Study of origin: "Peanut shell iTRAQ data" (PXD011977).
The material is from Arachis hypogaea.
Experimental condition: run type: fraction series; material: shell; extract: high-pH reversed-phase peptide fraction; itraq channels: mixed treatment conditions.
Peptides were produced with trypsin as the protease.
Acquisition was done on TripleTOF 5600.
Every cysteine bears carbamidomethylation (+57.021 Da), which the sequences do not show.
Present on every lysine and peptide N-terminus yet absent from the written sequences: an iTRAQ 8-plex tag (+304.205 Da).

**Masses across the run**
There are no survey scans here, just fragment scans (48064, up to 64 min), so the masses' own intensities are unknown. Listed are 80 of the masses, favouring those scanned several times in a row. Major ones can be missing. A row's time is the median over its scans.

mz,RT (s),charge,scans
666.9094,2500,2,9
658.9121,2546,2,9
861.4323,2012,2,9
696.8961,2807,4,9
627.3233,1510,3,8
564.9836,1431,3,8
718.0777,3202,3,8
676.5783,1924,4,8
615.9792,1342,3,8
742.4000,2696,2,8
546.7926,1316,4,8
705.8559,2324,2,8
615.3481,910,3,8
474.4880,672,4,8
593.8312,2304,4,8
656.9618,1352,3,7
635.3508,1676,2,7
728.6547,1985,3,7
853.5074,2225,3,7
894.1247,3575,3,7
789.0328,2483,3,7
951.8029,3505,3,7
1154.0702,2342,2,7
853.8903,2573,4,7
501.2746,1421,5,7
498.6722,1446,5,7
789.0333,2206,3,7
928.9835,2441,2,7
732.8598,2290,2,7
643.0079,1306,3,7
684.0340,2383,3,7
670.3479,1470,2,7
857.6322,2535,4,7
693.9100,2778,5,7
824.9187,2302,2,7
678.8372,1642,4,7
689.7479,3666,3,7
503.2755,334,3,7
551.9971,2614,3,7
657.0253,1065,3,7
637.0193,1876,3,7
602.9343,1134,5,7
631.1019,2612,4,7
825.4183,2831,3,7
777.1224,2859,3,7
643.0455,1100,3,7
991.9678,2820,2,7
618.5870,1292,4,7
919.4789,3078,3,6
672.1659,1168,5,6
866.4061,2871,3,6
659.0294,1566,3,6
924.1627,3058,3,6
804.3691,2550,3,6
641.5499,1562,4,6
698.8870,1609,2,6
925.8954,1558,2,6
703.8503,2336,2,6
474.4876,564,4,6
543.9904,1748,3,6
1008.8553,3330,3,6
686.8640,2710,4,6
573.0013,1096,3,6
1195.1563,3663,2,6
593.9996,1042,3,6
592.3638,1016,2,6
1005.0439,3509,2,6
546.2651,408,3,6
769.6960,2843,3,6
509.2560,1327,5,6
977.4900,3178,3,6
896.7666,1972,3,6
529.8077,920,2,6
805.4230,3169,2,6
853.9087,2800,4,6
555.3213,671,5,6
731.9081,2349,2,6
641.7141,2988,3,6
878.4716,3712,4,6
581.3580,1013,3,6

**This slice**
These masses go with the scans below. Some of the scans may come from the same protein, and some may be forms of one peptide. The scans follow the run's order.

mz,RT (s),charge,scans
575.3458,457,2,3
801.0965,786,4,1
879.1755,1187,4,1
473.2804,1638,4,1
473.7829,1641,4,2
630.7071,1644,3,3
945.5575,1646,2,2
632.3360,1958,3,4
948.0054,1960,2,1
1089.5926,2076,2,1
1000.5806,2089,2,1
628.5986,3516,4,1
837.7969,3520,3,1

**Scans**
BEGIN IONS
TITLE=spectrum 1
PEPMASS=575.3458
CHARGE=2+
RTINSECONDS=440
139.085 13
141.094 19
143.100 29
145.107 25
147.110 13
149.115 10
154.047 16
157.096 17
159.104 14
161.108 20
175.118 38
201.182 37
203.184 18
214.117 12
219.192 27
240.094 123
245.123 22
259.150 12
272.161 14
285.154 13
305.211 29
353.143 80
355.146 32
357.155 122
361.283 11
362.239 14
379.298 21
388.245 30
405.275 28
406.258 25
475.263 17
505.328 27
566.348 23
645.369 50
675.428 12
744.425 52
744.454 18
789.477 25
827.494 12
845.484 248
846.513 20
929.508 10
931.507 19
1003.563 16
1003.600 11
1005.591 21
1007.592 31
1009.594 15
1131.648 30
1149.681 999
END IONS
Proposed peptide: TVAVNVSR (0.70)
Fragment annotation:
175.118 → y1
245.123 → y2-NH3
305.211 → cleaved tag
406.258 → b1
475.263 → y4
505.328 → b2
566.348 → precursor-H2O++
645.369 → y6
675.428 → b4
744.425 → y7
789.477 → b5
1149.681 → precursor

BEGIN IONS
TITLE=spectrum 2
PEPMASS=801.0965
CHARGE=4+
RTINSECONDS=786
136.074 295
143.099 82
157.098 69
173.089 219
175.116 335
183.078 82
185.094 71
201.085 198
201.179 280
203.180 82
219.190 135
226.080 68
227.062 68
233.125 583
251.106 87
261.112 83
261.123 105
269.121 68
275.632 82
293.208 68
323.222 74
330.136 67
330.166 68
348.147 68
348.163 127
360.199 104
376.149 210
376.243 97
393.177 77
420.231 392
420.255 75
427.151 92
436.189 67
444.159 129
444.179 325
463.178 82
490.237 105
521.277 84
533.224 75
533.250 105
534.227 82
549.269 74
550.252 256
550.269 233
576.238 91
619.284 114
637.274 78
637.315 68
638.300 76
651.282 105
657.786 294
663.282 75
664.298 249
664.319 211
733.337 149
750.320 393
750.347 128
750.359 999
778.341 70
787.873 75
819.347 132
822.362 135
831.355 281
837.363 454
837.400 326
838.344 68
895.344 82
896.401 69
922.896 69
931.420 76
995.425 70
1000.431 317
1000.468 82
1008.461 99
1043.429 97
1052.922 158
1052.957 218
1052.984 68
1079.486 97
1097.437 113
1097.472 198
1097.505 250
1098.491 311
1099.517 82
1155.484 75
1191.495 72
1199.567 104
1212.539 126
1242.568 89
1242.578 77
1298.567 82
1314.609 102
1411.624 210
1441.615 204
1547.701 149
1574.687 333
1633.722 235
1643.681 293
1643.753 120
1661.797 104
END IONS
Proposed peptide: unassigned

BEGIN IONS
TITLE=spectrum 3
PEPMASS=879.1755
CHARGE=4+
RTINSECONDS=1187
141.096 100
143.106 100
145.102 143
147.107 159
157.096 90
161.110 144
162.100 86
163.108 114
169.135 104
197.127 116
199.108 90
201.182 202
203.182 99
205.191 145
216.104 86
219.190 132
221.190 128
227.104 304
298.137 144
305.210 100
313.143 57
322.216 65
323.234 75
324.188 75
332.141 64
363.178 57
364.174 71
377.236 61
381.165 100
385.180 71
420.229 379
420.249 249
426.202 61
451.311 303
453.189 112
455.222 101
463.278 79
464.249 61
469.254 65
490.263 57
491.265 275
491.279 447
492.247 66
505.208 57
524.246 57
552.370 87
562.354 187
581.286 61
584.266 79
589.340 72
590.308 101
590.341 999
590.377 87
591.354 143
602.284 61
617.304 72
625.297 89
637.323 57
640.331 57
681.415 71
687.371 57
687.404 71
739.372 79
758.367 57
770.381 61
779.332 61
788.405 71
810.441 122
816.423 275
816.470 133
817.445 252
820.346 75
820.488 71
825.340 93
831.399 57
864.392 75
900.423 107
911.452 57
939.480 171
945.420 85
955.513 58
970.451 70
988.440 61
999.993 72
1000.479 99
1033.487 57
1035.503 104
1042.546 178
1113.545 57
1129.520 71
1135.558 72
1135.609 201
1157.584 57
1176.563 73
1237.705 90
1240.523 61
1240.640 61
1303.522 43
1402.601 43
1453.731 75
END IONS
Proposed peptide: unknown

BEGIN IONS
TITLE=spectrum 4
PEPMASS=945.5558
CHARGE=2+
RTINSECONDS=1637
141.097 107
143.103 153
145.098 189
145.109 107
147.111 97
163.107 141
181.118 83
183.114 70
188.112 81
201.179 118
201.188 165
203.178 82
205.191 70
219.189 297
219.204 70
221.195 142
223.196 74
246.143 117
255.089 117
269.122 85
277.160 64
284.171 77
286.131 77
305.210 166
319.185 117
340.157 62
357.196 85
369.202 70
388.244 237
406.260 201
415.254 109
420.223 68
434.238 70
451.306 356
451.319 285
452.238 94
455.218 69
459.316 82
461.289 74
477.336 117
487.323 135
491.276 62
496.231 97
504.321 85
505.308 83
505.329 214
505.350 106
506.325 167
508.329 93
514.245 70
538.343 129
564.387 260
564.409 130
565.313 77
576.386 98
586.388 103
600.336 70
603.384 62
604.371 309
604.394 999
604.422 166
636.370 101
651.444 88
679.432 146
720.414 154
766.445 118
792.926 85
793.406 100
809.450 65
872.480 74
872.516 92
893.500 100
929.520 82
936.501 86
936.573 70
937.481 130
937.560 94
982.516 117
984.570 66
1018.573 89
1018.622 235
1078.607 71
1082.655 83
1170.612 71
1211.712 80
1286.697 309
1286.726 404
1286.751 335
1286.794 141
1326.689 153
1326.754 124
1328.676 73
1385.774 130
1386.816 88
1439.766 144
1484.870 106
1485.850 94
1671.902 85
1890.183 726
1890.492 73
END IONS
Proposed peptide: TVVPGNPLEDIK (0.99)
Fragment annotation:
406.260 → b1
451.319 → y1
455.218 → int. PLED
477.336 → a2
487.323 → b2-H2O
505.329 → b2
564.409 → y2
586.388 → b3-H2O
604.394 → b3
679.432 → y3
872.516 → b6
936.573 → precursor-H2O++
1018.622 → y6
1082.655 → b8
1211.712 → b9
1286.726 → y9
1385.774 → y10
1484.870 → y11

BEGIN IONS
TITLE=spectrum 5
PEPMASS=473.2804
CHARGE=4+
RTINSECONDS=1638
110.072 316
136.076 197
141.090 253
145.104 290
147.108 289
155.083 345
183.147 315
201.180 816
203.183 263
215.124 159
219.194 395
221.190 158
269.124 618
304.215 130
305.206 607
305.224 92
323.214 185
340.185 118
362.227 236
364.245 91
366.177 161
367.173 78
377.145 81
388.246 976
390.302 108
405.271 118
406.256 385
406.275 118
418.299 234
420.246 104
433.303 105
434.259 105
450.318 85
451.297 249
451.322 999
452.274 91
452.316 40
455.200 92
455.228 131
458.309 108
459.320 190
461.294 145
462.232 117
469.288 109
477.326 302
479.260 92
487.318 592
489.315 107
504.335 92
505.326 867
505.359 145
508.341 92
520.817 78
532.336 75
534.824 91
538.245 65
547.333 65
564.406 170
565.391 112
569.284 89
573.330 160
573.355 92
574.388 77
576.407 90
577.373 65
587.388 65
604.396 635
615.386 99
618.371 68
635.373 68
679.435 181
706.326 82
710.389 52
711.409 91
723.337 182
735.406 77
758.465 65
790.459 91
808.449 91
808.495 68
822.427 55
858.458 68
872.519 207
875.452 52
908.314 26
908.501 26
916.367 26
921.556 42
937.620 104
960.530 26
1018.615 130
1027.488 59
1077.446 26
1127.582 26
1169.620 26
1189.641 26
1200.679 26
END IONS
Same neutral mass as scan 4, at another charge and at about the same time. The peaks in common include scan 4's b1, b2, b3, b6, y1, y2, y3 and y6.
Proposed peptide: TVVPGNPLEDIK (0.99)
Fragment annotation:
269.124 → int. PGN
340.185 → int. PLE
366.177 → int. PGNP
406.256 → b1
451.322 → y1
452.274 → y5-H2O++
477.326 → a2
479.260 → int. PGNPL
487.318 → b2-H2O
505.326 → b2
564.406 → y2
576.407 → a3
604.396 → b3
679.435 → y3
758.465 → b5
790.459 → y4-H2O
872.519 → b6
921.556 → y5
1018.615 → y6

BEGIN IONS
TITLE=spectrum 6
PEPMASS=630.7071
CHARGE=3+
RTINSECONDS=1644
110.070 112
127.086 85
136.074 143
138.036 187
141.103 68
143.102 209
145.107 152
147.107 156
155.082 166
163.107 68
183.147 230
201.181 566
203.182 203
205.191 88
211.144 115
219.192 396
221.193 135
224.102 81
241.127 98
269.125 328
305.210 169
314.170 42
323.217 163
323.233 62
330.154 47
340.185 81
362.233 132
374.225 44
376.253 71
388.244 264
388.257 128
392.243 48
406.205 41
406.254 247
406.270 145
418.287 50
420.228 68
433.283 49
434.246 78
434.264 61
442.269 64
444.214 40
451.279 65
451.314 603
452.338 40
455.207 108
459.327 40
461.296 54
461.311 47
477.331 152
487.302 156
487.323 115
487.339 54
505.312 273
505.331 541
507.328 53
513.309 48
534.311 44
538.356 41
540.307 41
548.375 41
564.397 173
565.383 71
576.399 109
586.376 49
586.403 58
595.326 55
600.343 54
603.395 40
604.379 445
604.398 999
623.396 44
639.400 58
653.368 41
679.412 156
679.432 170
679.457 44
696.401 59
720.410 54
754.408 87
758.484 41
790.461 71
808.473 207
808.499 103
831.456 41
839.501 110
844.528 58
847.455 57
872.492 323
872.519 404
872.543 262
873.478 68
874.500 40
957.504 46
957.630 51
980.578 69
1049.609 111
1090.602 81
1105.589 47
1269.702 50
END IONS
Same neutral mass as scan 4, in a different charge state and at about the same time. Recurring here: that scan's b1, b2, b3, b6, y1, y2 and y3.
Proposed peptide: TVVPGNPLEDIK (0.99)
Fragment annotation:
269.125 → int. PGN
340.185 → int. PLE
406.254 → b1
451.314 → y1
477.331 → a2
487.323 → b2-H2O
505.331 → b2
564.397 → y2
576.399 → a3
586.376 → b3-H2O
604.398 → b3
679.432 → y3
758.484 → b5
790.461 → y4-H2O
808.473 → y4
872.519 → b6
1269.702 → y9-NH3

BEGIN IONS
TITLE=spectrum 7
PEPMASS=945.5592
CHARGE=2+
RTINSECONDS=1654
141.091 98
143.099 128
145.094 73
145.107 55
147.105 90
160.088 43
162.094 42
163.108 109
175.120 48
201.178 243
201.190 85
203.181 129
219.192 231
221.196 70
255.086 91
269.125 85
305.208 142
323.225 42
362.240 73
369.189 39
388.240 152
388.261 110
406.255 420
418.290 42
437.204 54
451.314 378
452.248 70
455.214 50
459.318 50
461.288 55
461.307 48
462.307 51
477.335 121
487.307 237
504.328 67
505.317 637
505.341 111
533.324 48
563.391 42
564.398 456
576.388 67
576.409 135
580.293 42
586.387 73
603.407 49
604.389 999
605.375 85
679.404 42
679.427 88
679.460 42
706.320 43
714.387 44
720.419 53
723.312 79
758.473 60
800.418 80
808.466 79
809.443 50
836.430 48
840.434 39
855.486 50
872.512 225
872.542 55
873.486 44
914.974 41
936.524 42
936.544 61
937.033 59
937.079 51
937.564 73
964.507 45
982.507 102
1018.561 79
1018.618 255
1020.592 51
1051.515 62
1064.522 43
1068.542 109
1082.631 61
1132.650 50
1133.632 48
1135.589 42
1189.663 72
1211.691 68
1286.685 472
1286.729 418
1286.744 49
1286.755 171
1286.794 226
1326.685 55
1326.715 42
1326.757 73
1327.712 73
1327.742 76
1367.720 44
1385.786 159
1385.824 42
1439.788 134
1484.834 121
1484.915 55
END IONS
Same neutral mass as scan 6, at another charge and at about the same time. Shared peaks include that scan's b1, b3, b5, b6, y1, y2, y3 and y4.
Proposed peptide: TVVPGNPLEDIK (0.99)
Fragment annotation:
269.125 → int. PGN
305.208 → cleaved tag
406.255 → b1
451.314 → y1
455.214 → int. PLED
477.335 → a2
487.307 → b2-H2O
505.317 → b2
564.398 → y2
576.409 → a3
586.387 → b3-H2O
604.389 → b3
679.427 → y3
758.473 → b5
808.466 → y4
855.486 → b6-NH3
872.512 → b6
936.544 → precursor-H2O++
937.033 → precursor-NH3++
1018.618 → y6
1082.631 → b8
1132.650 → y7
1189.663 → y8
1211.691 → b9
1286.729 → y9
1326.715 → b10
1385.786 → y10
1439.788 → b11
1484.834 → y11

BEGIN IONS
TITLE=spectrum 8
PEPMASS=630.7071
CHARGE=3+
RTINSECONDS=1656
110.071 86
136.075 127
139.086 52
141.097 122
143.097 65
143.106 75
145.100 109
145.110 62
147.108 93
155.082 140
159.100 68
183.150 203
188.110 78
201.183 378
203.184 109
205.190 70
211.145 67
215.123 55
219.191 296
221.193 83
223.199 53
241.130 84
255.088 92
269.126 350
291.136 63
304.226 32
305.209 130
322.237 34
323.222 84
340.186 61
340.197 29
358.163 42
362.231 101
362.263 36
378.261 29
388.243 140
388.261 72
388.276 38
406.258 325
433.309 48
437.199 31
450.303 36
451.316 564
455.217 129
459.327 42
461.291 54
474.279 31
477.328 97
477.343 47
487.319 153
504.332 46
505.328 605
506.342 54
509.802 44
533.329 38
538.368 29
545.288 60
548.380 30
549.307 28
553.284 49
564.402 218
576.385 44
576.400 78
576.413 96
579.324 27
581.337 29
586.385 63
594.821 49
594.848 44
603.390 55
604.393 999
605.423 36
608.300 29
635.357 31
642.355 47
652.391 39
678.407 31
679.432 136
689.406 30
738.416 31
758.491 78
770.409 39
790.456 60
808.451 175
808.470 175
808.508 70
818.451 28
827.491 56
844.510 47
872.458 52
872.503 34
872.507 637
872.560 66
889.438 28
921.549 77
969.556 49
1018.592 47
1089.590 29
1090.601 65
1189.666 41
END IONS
The same precursor as scan 6 and at about the same time. Recurring here: that scan's b1, b2, b3, b6, y1, y2, y3 and y4.
Proposed peptide: TVVPGNPLEDIK (0.99)
Fragment annotation:
155.082 → int. PG
305.209 → cleaved tag
340.186 → int. PLE
378.261 → a1
406.258 → b1
451.316 → y1
477.328 → a2
487.319 → b2-H2O
505.328 → b2
509.802 → y6++
564.402 → y2
576.400 → a3
586.385 → b3-H2O
604.393 → b3
608.300 → int. PGNPLE
635.357 → y9-NH3++
679.432 → y3
790.456 → y4-H2O
808.470 → y4
844.510 → a6
872.507 → b6
921.549 → y5
969.556 → b7
1018.592 → y6
1189.666 → y8

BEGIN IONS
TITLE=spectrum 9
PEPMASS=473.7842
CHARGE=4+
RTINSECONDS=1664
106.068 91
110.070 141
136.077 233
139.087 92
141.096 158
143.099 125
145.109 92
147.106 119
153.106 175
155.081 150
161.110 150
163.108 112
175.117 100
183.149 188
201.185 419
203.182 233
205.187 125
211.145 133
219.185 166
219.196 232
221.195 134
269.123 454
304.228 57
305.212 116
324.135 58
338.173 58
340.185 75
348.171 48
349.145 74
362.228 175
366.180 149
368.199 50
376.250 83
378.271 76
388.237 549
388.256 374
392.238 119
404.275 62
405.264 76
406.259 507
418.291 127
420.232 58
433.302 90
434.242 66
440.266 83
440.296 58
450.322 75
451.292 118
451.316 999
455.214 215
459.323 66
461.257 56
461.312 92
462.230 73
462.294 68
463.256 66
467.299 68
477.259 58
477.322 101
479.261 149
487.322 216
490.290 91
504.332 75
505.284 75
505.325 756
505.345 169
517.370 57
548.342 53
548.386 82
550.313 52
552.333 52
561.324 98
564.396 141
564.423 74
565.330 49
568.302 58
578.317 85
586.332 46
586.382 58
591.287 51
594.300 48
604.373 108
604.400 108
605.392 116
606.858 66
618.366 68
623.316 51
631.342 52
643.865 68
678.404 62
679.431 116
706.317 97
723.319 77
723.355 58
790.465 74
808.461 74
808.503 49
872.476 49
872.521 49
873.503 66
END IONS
Proposed peptide: TVVPGNPLEDIK as its M+2 isotope (0.95)
Fragment annotation:
269.123 → int. PGN
305.212 → cleaved tag
340.185 → int. PLE
378.271 → a1
406.259 → b1
451.316 → y1
455.214 → int. PLED
479.261 → int. PGNPL
487.322 → b2-H2O
505.325 → b2
564.396 → y2
586.332 → y8-H2O++
586.382 → b3-H2O
604.400 → b3
643.865 → y9++
679.431 → y3
790.465 → y4-H2O
808.461 → y4
872.521 → b6

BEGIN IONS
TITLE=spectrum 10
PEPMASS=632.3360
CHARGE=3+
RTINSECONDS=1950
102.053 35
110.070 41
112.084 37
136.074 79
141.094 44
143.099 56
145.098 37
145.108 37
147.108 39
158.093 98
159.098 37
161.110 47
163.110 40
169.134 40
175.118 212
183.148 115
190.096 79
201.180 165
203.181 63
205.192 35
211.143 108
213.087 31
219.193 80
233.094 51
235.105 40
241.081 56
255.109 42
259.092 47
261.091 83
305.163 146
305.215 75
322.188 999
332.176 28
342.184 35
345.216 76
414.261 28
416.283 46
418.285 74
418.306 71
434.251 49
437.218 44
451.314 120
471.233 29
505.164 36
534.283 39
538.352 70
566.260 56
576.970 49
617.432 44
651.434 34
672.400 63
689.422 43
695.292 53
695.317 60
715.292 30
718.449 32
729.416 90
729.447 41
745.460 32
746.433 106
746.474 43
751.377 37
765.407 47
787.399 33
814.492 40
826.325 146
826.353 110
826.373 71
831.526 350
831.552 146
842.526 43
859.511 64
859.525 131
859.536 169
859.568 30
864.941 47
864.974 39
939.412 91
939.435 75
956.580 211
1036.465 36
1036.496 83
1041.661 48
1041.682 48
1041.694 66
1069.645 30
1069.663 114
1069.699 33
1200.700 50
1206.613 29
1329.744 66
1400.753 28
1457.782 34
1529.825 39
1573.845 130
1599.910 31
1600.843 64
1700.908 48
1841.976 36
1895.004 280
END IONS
Proposed peptide: LRDGLPLMEEDFR (0.99)
Fragment annotation:
102.053 → E immonium
158.093 → y1-NH3
175.118 → y1
305.163 → y2-NH3
322.188 → y2
342.184 → int. PLM
345.216 → b3++
437.218 → y3
566.260 → y4
672.400 → b3-NH3
689.422 → b3
695.292 → y5
715.292 → int. PLMEED
718.449 → a4
729.416 → b4-NH3
746.433 → b4
787.399 → b11++
826.353 → y6
859.525 → b5
939.435 → y7
956.580 → b6
1036.465 → y8
1041.661 → a7
1069.663 → b7
1200.700 → b8
1329.744 → b9
1573.845 → b11
1895.004 → precursor

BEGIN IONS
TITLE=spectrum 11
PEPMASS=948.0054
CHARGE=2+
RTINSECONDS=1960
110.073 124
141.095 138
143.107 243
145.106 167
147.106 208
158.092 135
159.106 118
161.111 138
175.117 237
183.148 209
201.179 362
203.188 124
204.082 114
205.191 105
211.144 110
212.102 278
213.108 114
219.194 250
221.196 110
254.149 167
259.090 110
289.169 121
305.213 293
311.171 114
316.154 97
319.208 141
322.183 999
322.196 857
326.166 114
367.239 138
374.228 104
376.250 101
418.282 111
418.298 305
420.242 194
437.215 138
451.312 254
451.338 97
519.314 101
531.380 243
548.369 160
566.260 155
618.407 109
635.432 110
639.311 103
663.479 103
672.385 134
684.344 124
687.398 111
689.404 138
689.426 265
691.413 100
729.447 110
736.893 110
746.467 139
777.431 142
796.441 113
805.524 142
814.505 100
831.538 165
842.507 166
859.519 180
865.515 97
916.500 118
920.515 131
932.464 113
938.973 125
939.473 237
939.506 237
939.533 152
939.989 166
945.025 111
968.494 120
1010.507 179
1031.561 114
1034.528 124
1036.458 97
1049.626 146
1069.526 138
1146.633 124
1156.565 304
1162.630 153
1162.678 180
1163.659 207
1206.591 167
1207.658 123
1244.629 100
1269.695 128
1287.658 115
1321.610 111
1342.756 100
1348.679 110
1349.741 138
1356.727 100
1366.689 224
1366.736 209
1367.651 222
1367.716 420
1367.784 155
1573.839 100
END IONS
Same neutral mass as scan 10, at another charge and at about the same time. The peaks in common include that scan's b3, b5, b11, y1, y2, y3, y4 and y8.
Proposed peptide: LRDGLPLMEEDFR (0.99)
Fragment annotation:
158.092 → y1-NH3
175.117 → y1
305.213 → cleaved tag
322.183 → y2
418.298 → b1
437.215 → y3
566.260 → y4
672.385 → b3-NH3
689.426 → b3
831.538 → a5
842.507 → b5-NH3
859.519 → b5
939.506 → precursor-NH3++
1036.458 → y8
1206.591 → y10
1321.610 → y11
1573.839 → b11

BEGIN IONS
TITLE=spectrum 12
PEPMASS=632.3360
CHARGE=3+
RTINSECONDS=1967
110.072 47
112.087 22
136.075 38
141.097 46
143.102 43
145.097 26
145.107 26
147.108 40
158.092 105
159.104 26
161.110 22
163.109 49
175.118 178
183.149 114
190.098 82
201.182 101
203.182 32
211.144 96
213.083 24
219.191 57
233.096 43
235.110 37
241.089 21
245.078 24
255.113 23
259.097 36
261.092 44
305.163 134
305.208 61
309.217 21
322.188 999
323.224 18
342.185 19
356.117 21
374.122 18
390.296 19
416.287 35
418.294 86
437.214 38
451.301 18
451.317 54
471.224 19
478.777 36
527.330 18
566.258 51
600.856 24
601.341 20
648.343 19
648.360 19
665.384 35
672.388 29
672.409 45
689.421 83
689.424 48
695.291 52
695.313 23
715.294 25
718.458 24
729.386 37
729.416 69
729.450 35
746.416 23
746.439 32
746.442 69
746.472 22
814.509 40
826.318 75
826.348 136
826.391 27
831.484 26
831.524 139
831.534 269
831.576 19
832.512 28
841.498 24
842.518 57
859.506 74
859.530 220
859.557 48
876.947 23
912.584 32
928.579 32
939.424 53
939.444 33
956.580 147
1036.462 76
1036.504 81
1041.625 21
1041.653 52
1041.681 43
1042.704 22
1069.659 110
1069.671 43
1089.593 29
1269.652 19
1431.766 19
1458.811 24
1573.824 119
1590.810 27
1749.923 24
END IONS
Same precursor as scan 10 and at about the same time. Shared peaks include that scan's y1, y2, y3, y4, y5, y6, y7 and y8.
Proposed peptide: LRDGLPLMEEDFR (0.99)
Fragment annotation:
112.087 → R-NH3 immonium
158.092 → y1-NH3
175.118 → y1
183.149 → int. LP-CO
211.144 → int. LP
233.096 → int. ME-CO
245.078 → int. ED
261.092 → int. ME
305.163 → y2-NH3
322.188 → y2
342.185 → int. PLM
374.122 → int. EED
390.296 → a1
418.294 → b1
437.214 → y3
471.224 → int. PLME
566.258 → y4
600.856 → b8++
665.384 → b9++
672.388 → b3-NH3
689.424 → b3
695.291 → y5
715.294 → int. PLMEED
729.416 → b4-NH3
746.442 → b4
826.348 → y6
831.534 → a5
842.518 → b5-NH3
859.530 → b5
939.424 → y7
956.580 → b6
1036.462 → y8
1069.671 → b7
1458.811 → b10
1573.824 → b11

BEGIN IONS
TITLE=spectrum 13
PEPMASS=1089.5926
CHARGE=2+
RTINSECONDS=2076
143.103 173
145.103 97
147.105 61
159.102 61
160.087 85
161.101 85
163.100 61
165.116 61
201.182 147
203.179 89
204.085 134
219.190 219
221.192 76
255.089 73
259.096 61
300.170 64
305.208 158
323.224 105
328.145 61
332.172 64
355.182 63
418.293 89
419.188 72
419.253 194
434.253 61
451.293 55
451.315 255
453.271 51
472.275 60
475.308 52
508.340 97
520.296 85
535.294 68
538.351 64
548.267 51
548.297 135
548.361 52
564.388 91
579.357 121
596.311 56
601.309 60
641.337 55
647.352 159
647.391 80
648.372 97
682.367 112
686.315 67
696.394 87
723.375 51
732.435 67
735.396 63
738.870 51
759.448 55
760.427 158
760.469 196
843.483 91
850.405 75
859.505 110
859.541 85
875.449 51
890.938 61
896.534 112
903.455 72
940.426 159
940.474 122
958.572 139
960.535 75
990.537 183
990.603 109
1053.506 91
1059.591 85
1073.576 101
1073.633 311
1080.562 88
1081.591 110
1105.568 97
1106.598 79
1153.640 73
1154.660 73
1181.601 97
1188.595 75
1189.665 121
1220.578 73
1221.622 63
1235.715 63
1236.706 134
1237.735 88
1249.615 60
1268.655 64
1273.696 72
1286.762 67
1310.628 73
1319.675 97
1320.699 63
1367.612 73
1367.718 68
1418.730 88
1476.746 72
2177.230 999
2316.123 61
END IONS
Proposed peptide: NEVIVVDN(deam)FFTGSK (0.98)
Fragment annotation:
419.253 → b1
451.315 → y1
520.296 → a2
538.351 → y2
548.297 → b2
647.352 → b3
843.483 → y5
859.505 → b5
958.572 → b6
990.537 → y6
1073.633 → b7
1105.568 → y7
1220.578 → y8
1319.675 → y9
1418.730 → y10

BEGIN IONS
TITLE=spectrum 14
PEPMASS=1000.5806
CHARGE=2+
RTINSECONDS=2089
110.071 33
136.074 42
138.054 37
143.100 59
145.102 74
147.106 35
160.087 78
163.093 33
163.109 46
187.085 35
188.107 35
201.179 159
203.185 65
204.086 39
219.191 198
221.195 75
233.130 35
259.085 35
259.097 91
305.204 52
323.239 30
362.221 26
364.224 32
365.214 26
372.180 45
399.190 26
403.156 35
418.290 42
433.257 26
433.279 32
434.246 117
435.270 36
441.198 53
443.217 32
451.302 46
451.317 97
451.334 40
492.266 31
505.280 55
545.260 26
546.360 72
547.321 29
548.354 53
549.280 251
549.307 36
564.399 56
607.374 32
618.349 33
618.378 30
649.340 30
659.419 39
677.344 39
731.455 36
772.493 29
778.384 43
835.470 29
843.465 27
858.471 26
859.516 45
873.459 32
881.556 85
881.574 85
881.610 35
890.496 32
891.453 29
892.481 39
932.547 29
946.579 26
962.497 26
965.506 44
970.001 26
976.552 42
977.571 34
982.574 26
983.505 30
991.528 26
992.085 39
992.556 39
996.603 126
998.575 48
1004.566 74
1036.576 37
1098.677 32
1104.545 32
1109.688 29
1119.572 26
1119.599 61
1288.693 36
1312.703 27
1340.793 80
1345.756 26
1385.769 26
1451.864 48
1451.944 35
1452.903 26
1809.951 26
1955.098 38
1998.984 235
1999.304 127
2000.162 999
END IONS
Proposed peptide: EN(deam)GATIIN(deam)GLFLK (0.99)
Fragment annotation:
451.317 → y1
549.280 → b2
564.399 → y2
649.340 → a4
677.344 → b4
778.384 → b5
873.459 → b6-H2O
881.574 → y5
996.603 → y6
1004.566 → b7
1109.688 → y7
1119.572 → b8
1451.864 → y11

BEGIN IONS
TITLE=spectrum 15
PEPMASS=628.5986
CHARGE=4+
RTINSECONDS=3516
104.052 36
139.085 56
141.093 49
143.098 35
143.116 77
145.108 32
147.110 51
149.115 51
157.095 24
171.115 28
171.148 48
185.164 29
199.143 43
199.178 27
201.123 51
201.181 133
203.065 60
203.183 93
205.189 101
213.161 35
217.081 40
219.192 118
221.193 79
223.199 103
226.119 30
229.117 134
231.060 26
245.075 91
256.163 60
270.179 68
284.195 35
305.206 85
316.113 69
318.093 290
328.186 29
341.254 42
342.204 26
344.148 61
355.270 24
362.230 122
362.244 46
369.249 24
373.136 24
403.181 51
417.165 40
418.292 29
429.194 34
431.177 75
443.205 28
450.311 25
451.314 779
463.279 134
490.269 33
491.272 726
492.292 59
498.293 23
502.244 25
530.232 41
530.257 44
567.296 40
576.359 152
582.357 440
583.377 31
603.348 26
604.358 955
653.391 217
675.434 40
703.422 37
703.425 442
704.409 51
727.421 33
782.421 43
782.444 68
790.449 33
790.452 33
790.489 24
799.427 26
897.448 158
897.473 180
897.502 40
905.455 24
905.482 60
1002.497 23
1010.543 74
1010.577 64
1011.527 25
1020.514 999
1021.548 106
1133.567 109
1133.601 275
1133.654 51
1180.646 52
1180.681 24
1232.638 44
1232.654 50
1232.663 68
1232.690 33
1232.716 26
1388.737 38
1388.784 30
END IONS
Proposed peptide: GELVSDDLVVGIIDEAMK (0.99)
Fragment annotation:
104.052 → M immonium
157.095 → int. VG
171.148 → int. VV-CO
199.143 → int. VV
201.123 → int. DL-CO
203.065 → int. SD
217.081 → int. DE-CO
229.117 → int. DL
231.060 → int. DD
245.075 → int. DE
256.163 → int. VVG
270.179 → int. VGI
284.195 → int. GII
316.113 → int. DEA
318.093 → int. SDD
328.186 → int. DLV
362.230 → b1
369.249 → int. LVVG
429.194 → int. IDEA
431.177 → int. SDDL
451.314 → y1
463.279 → a2
491.272 → b2
576.359 → a3
582.357 → y2
604.358 → b3
653.391 → y3
675.434 → a4
703.425 → b4
782.444 → y4
790.452 → b5
897.473 → y5
905.482 → b6
1002.497 → b7-H2O
1010.543 → y6
1020.514 → b7
1133.601 → b8
1180.646 → y8
1232.663 → b9
1388.737 → b11

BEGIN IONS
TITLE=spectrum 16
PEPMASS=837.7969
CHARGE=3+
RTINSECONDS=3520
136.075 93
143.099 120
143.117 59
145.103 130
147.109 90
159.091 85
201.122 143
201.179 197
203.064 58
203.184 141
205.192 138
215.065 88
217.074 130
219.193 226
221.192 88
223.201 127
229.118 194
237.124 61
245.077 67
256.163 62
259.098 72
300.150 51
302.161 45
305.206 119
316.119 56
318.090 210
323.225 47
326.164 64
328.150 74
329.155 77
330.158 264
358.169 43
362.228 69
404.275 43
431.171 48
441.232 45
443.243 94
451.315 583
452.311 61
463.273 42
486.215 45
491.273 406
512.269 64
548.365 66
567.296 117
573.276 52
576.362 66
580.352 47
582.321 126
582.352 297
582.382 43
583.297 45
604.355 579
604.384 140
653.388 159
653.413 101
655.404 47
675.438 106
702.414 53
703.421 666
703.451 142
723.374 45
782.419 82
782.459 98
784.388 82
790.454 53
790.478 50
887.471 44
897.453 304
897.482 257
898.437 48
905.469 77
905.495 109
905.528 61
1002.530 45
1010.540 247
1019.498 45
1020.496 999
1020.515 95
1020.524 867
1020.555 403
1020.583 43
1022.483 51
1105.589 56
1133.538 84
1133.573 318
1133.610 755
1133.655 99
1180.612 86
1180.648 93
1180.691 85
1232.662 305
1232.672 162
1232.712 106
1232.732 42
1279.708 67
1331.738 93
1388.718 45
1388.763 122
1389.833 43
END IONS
The same neutral mass as scan 15, in a different charge state and at about the same time. Shared peaks include scan 15's b9, b11, y1, y2, y3, y5, y6 and y8.
Proposed peptide: GELVSDDLVVGIIDEAMK (0.99)
Fragment annotation:
256.163 → int. VVG
318.090 → int. SDD
362.228 → b1
431.171 → int. SDDL
451.315 → y1
463.273 → a2
491.273 → b2
576.362 → a3
582.321 → y8-NH3++
582.352 → y2
604.355 → b3
653.388 → y3
703.421 → b4
782.419 → y4
790.454 → b5
887.471 → b6-H2O
897.453 → y5
905.495 → b6
1002.530 → y16-NH3++
1010.540 → y6
1020.515 → b7
1105.589 → a8
1133.610 → b8
1180.648 → y8
1232.672 → b9
1279.708 → y9
1331.738 → b10
1388.763 → b11

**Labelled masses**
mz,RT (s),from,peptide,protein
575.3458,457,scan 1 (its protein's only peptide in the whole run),TVAVNVSR (uncertain),"Aspartate aminotransferase (A0A445CWF5), if the peptide is right (rests on one peptide)"
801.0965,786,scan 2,unlabelled,-
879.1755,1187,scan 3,unlabelled,-
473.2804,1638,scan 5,TVVPGNPLEDIK,"Geranylgeranyl diphosphate reductase, chloroplastic (A0A445EJB4)"
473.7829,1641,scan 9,TVVPGNPLEDIK as its M+2 isotope,"Geranylgeranyl diphosphate reductase, chloroplastic (A0A445EJB4)"
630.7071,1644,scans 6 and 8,TVVPGNPLEDIK,"Geranylgeranyl diphosphate reductase, chloroplastic (A0A445EJB4)"
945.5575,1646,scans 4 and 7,TVVPGNPLEDIK,"Geranylgeranyl diphosphate reductase, chloroplastic (A0A445EJB4)"
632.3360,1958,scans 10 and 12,LRDGLPLMEEDFR,UDP-glucuronate decarboxylase (A0A445A9Z7)
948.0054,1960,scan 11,LRDGLPLMEEDFR,UDP-glucuronate decarboxylase (A0A445A9Z7)
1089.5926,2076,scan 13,NEVIVVDN(deam)FFTGSK,UDP-glucuronate decarboxylase (A0A445A9Z7)
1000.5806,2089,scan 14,EN(deam)GATIIN(deam)GLFLK,"Geranylgeranyl diphosphate reductase, chloroplastic (A0A445EJB4)"
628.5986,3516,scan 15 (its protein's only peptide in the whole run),GELVSDDLVVGIIDEAMK,adenylate kinase (A0A445ER63) (rests on one peptide)
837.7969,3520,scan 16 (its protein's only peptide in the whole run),GELVSDDLVVGIIDEAMK,adenylate kinase (A0A445ER63) (rests on one peptide)

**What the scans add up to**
- Scans 4, 5, 6, 7, 8, 9 and 14: 2 peptides of Geranylgeranyl diphosphate reductase, chloroplastic (Ahy_A01g000099, A0A445EJB4). These scans cover residues 157-169 and 429-440 of its 464 residues.
- Scans 10, 11, 12 and 13: 2 peptides of UDP-glucuronate decarboxylase (Ahy_B03g068404, A0A445A9Z7). These scans cover residues 816-829 and 1083-1095 of its 1457 residues.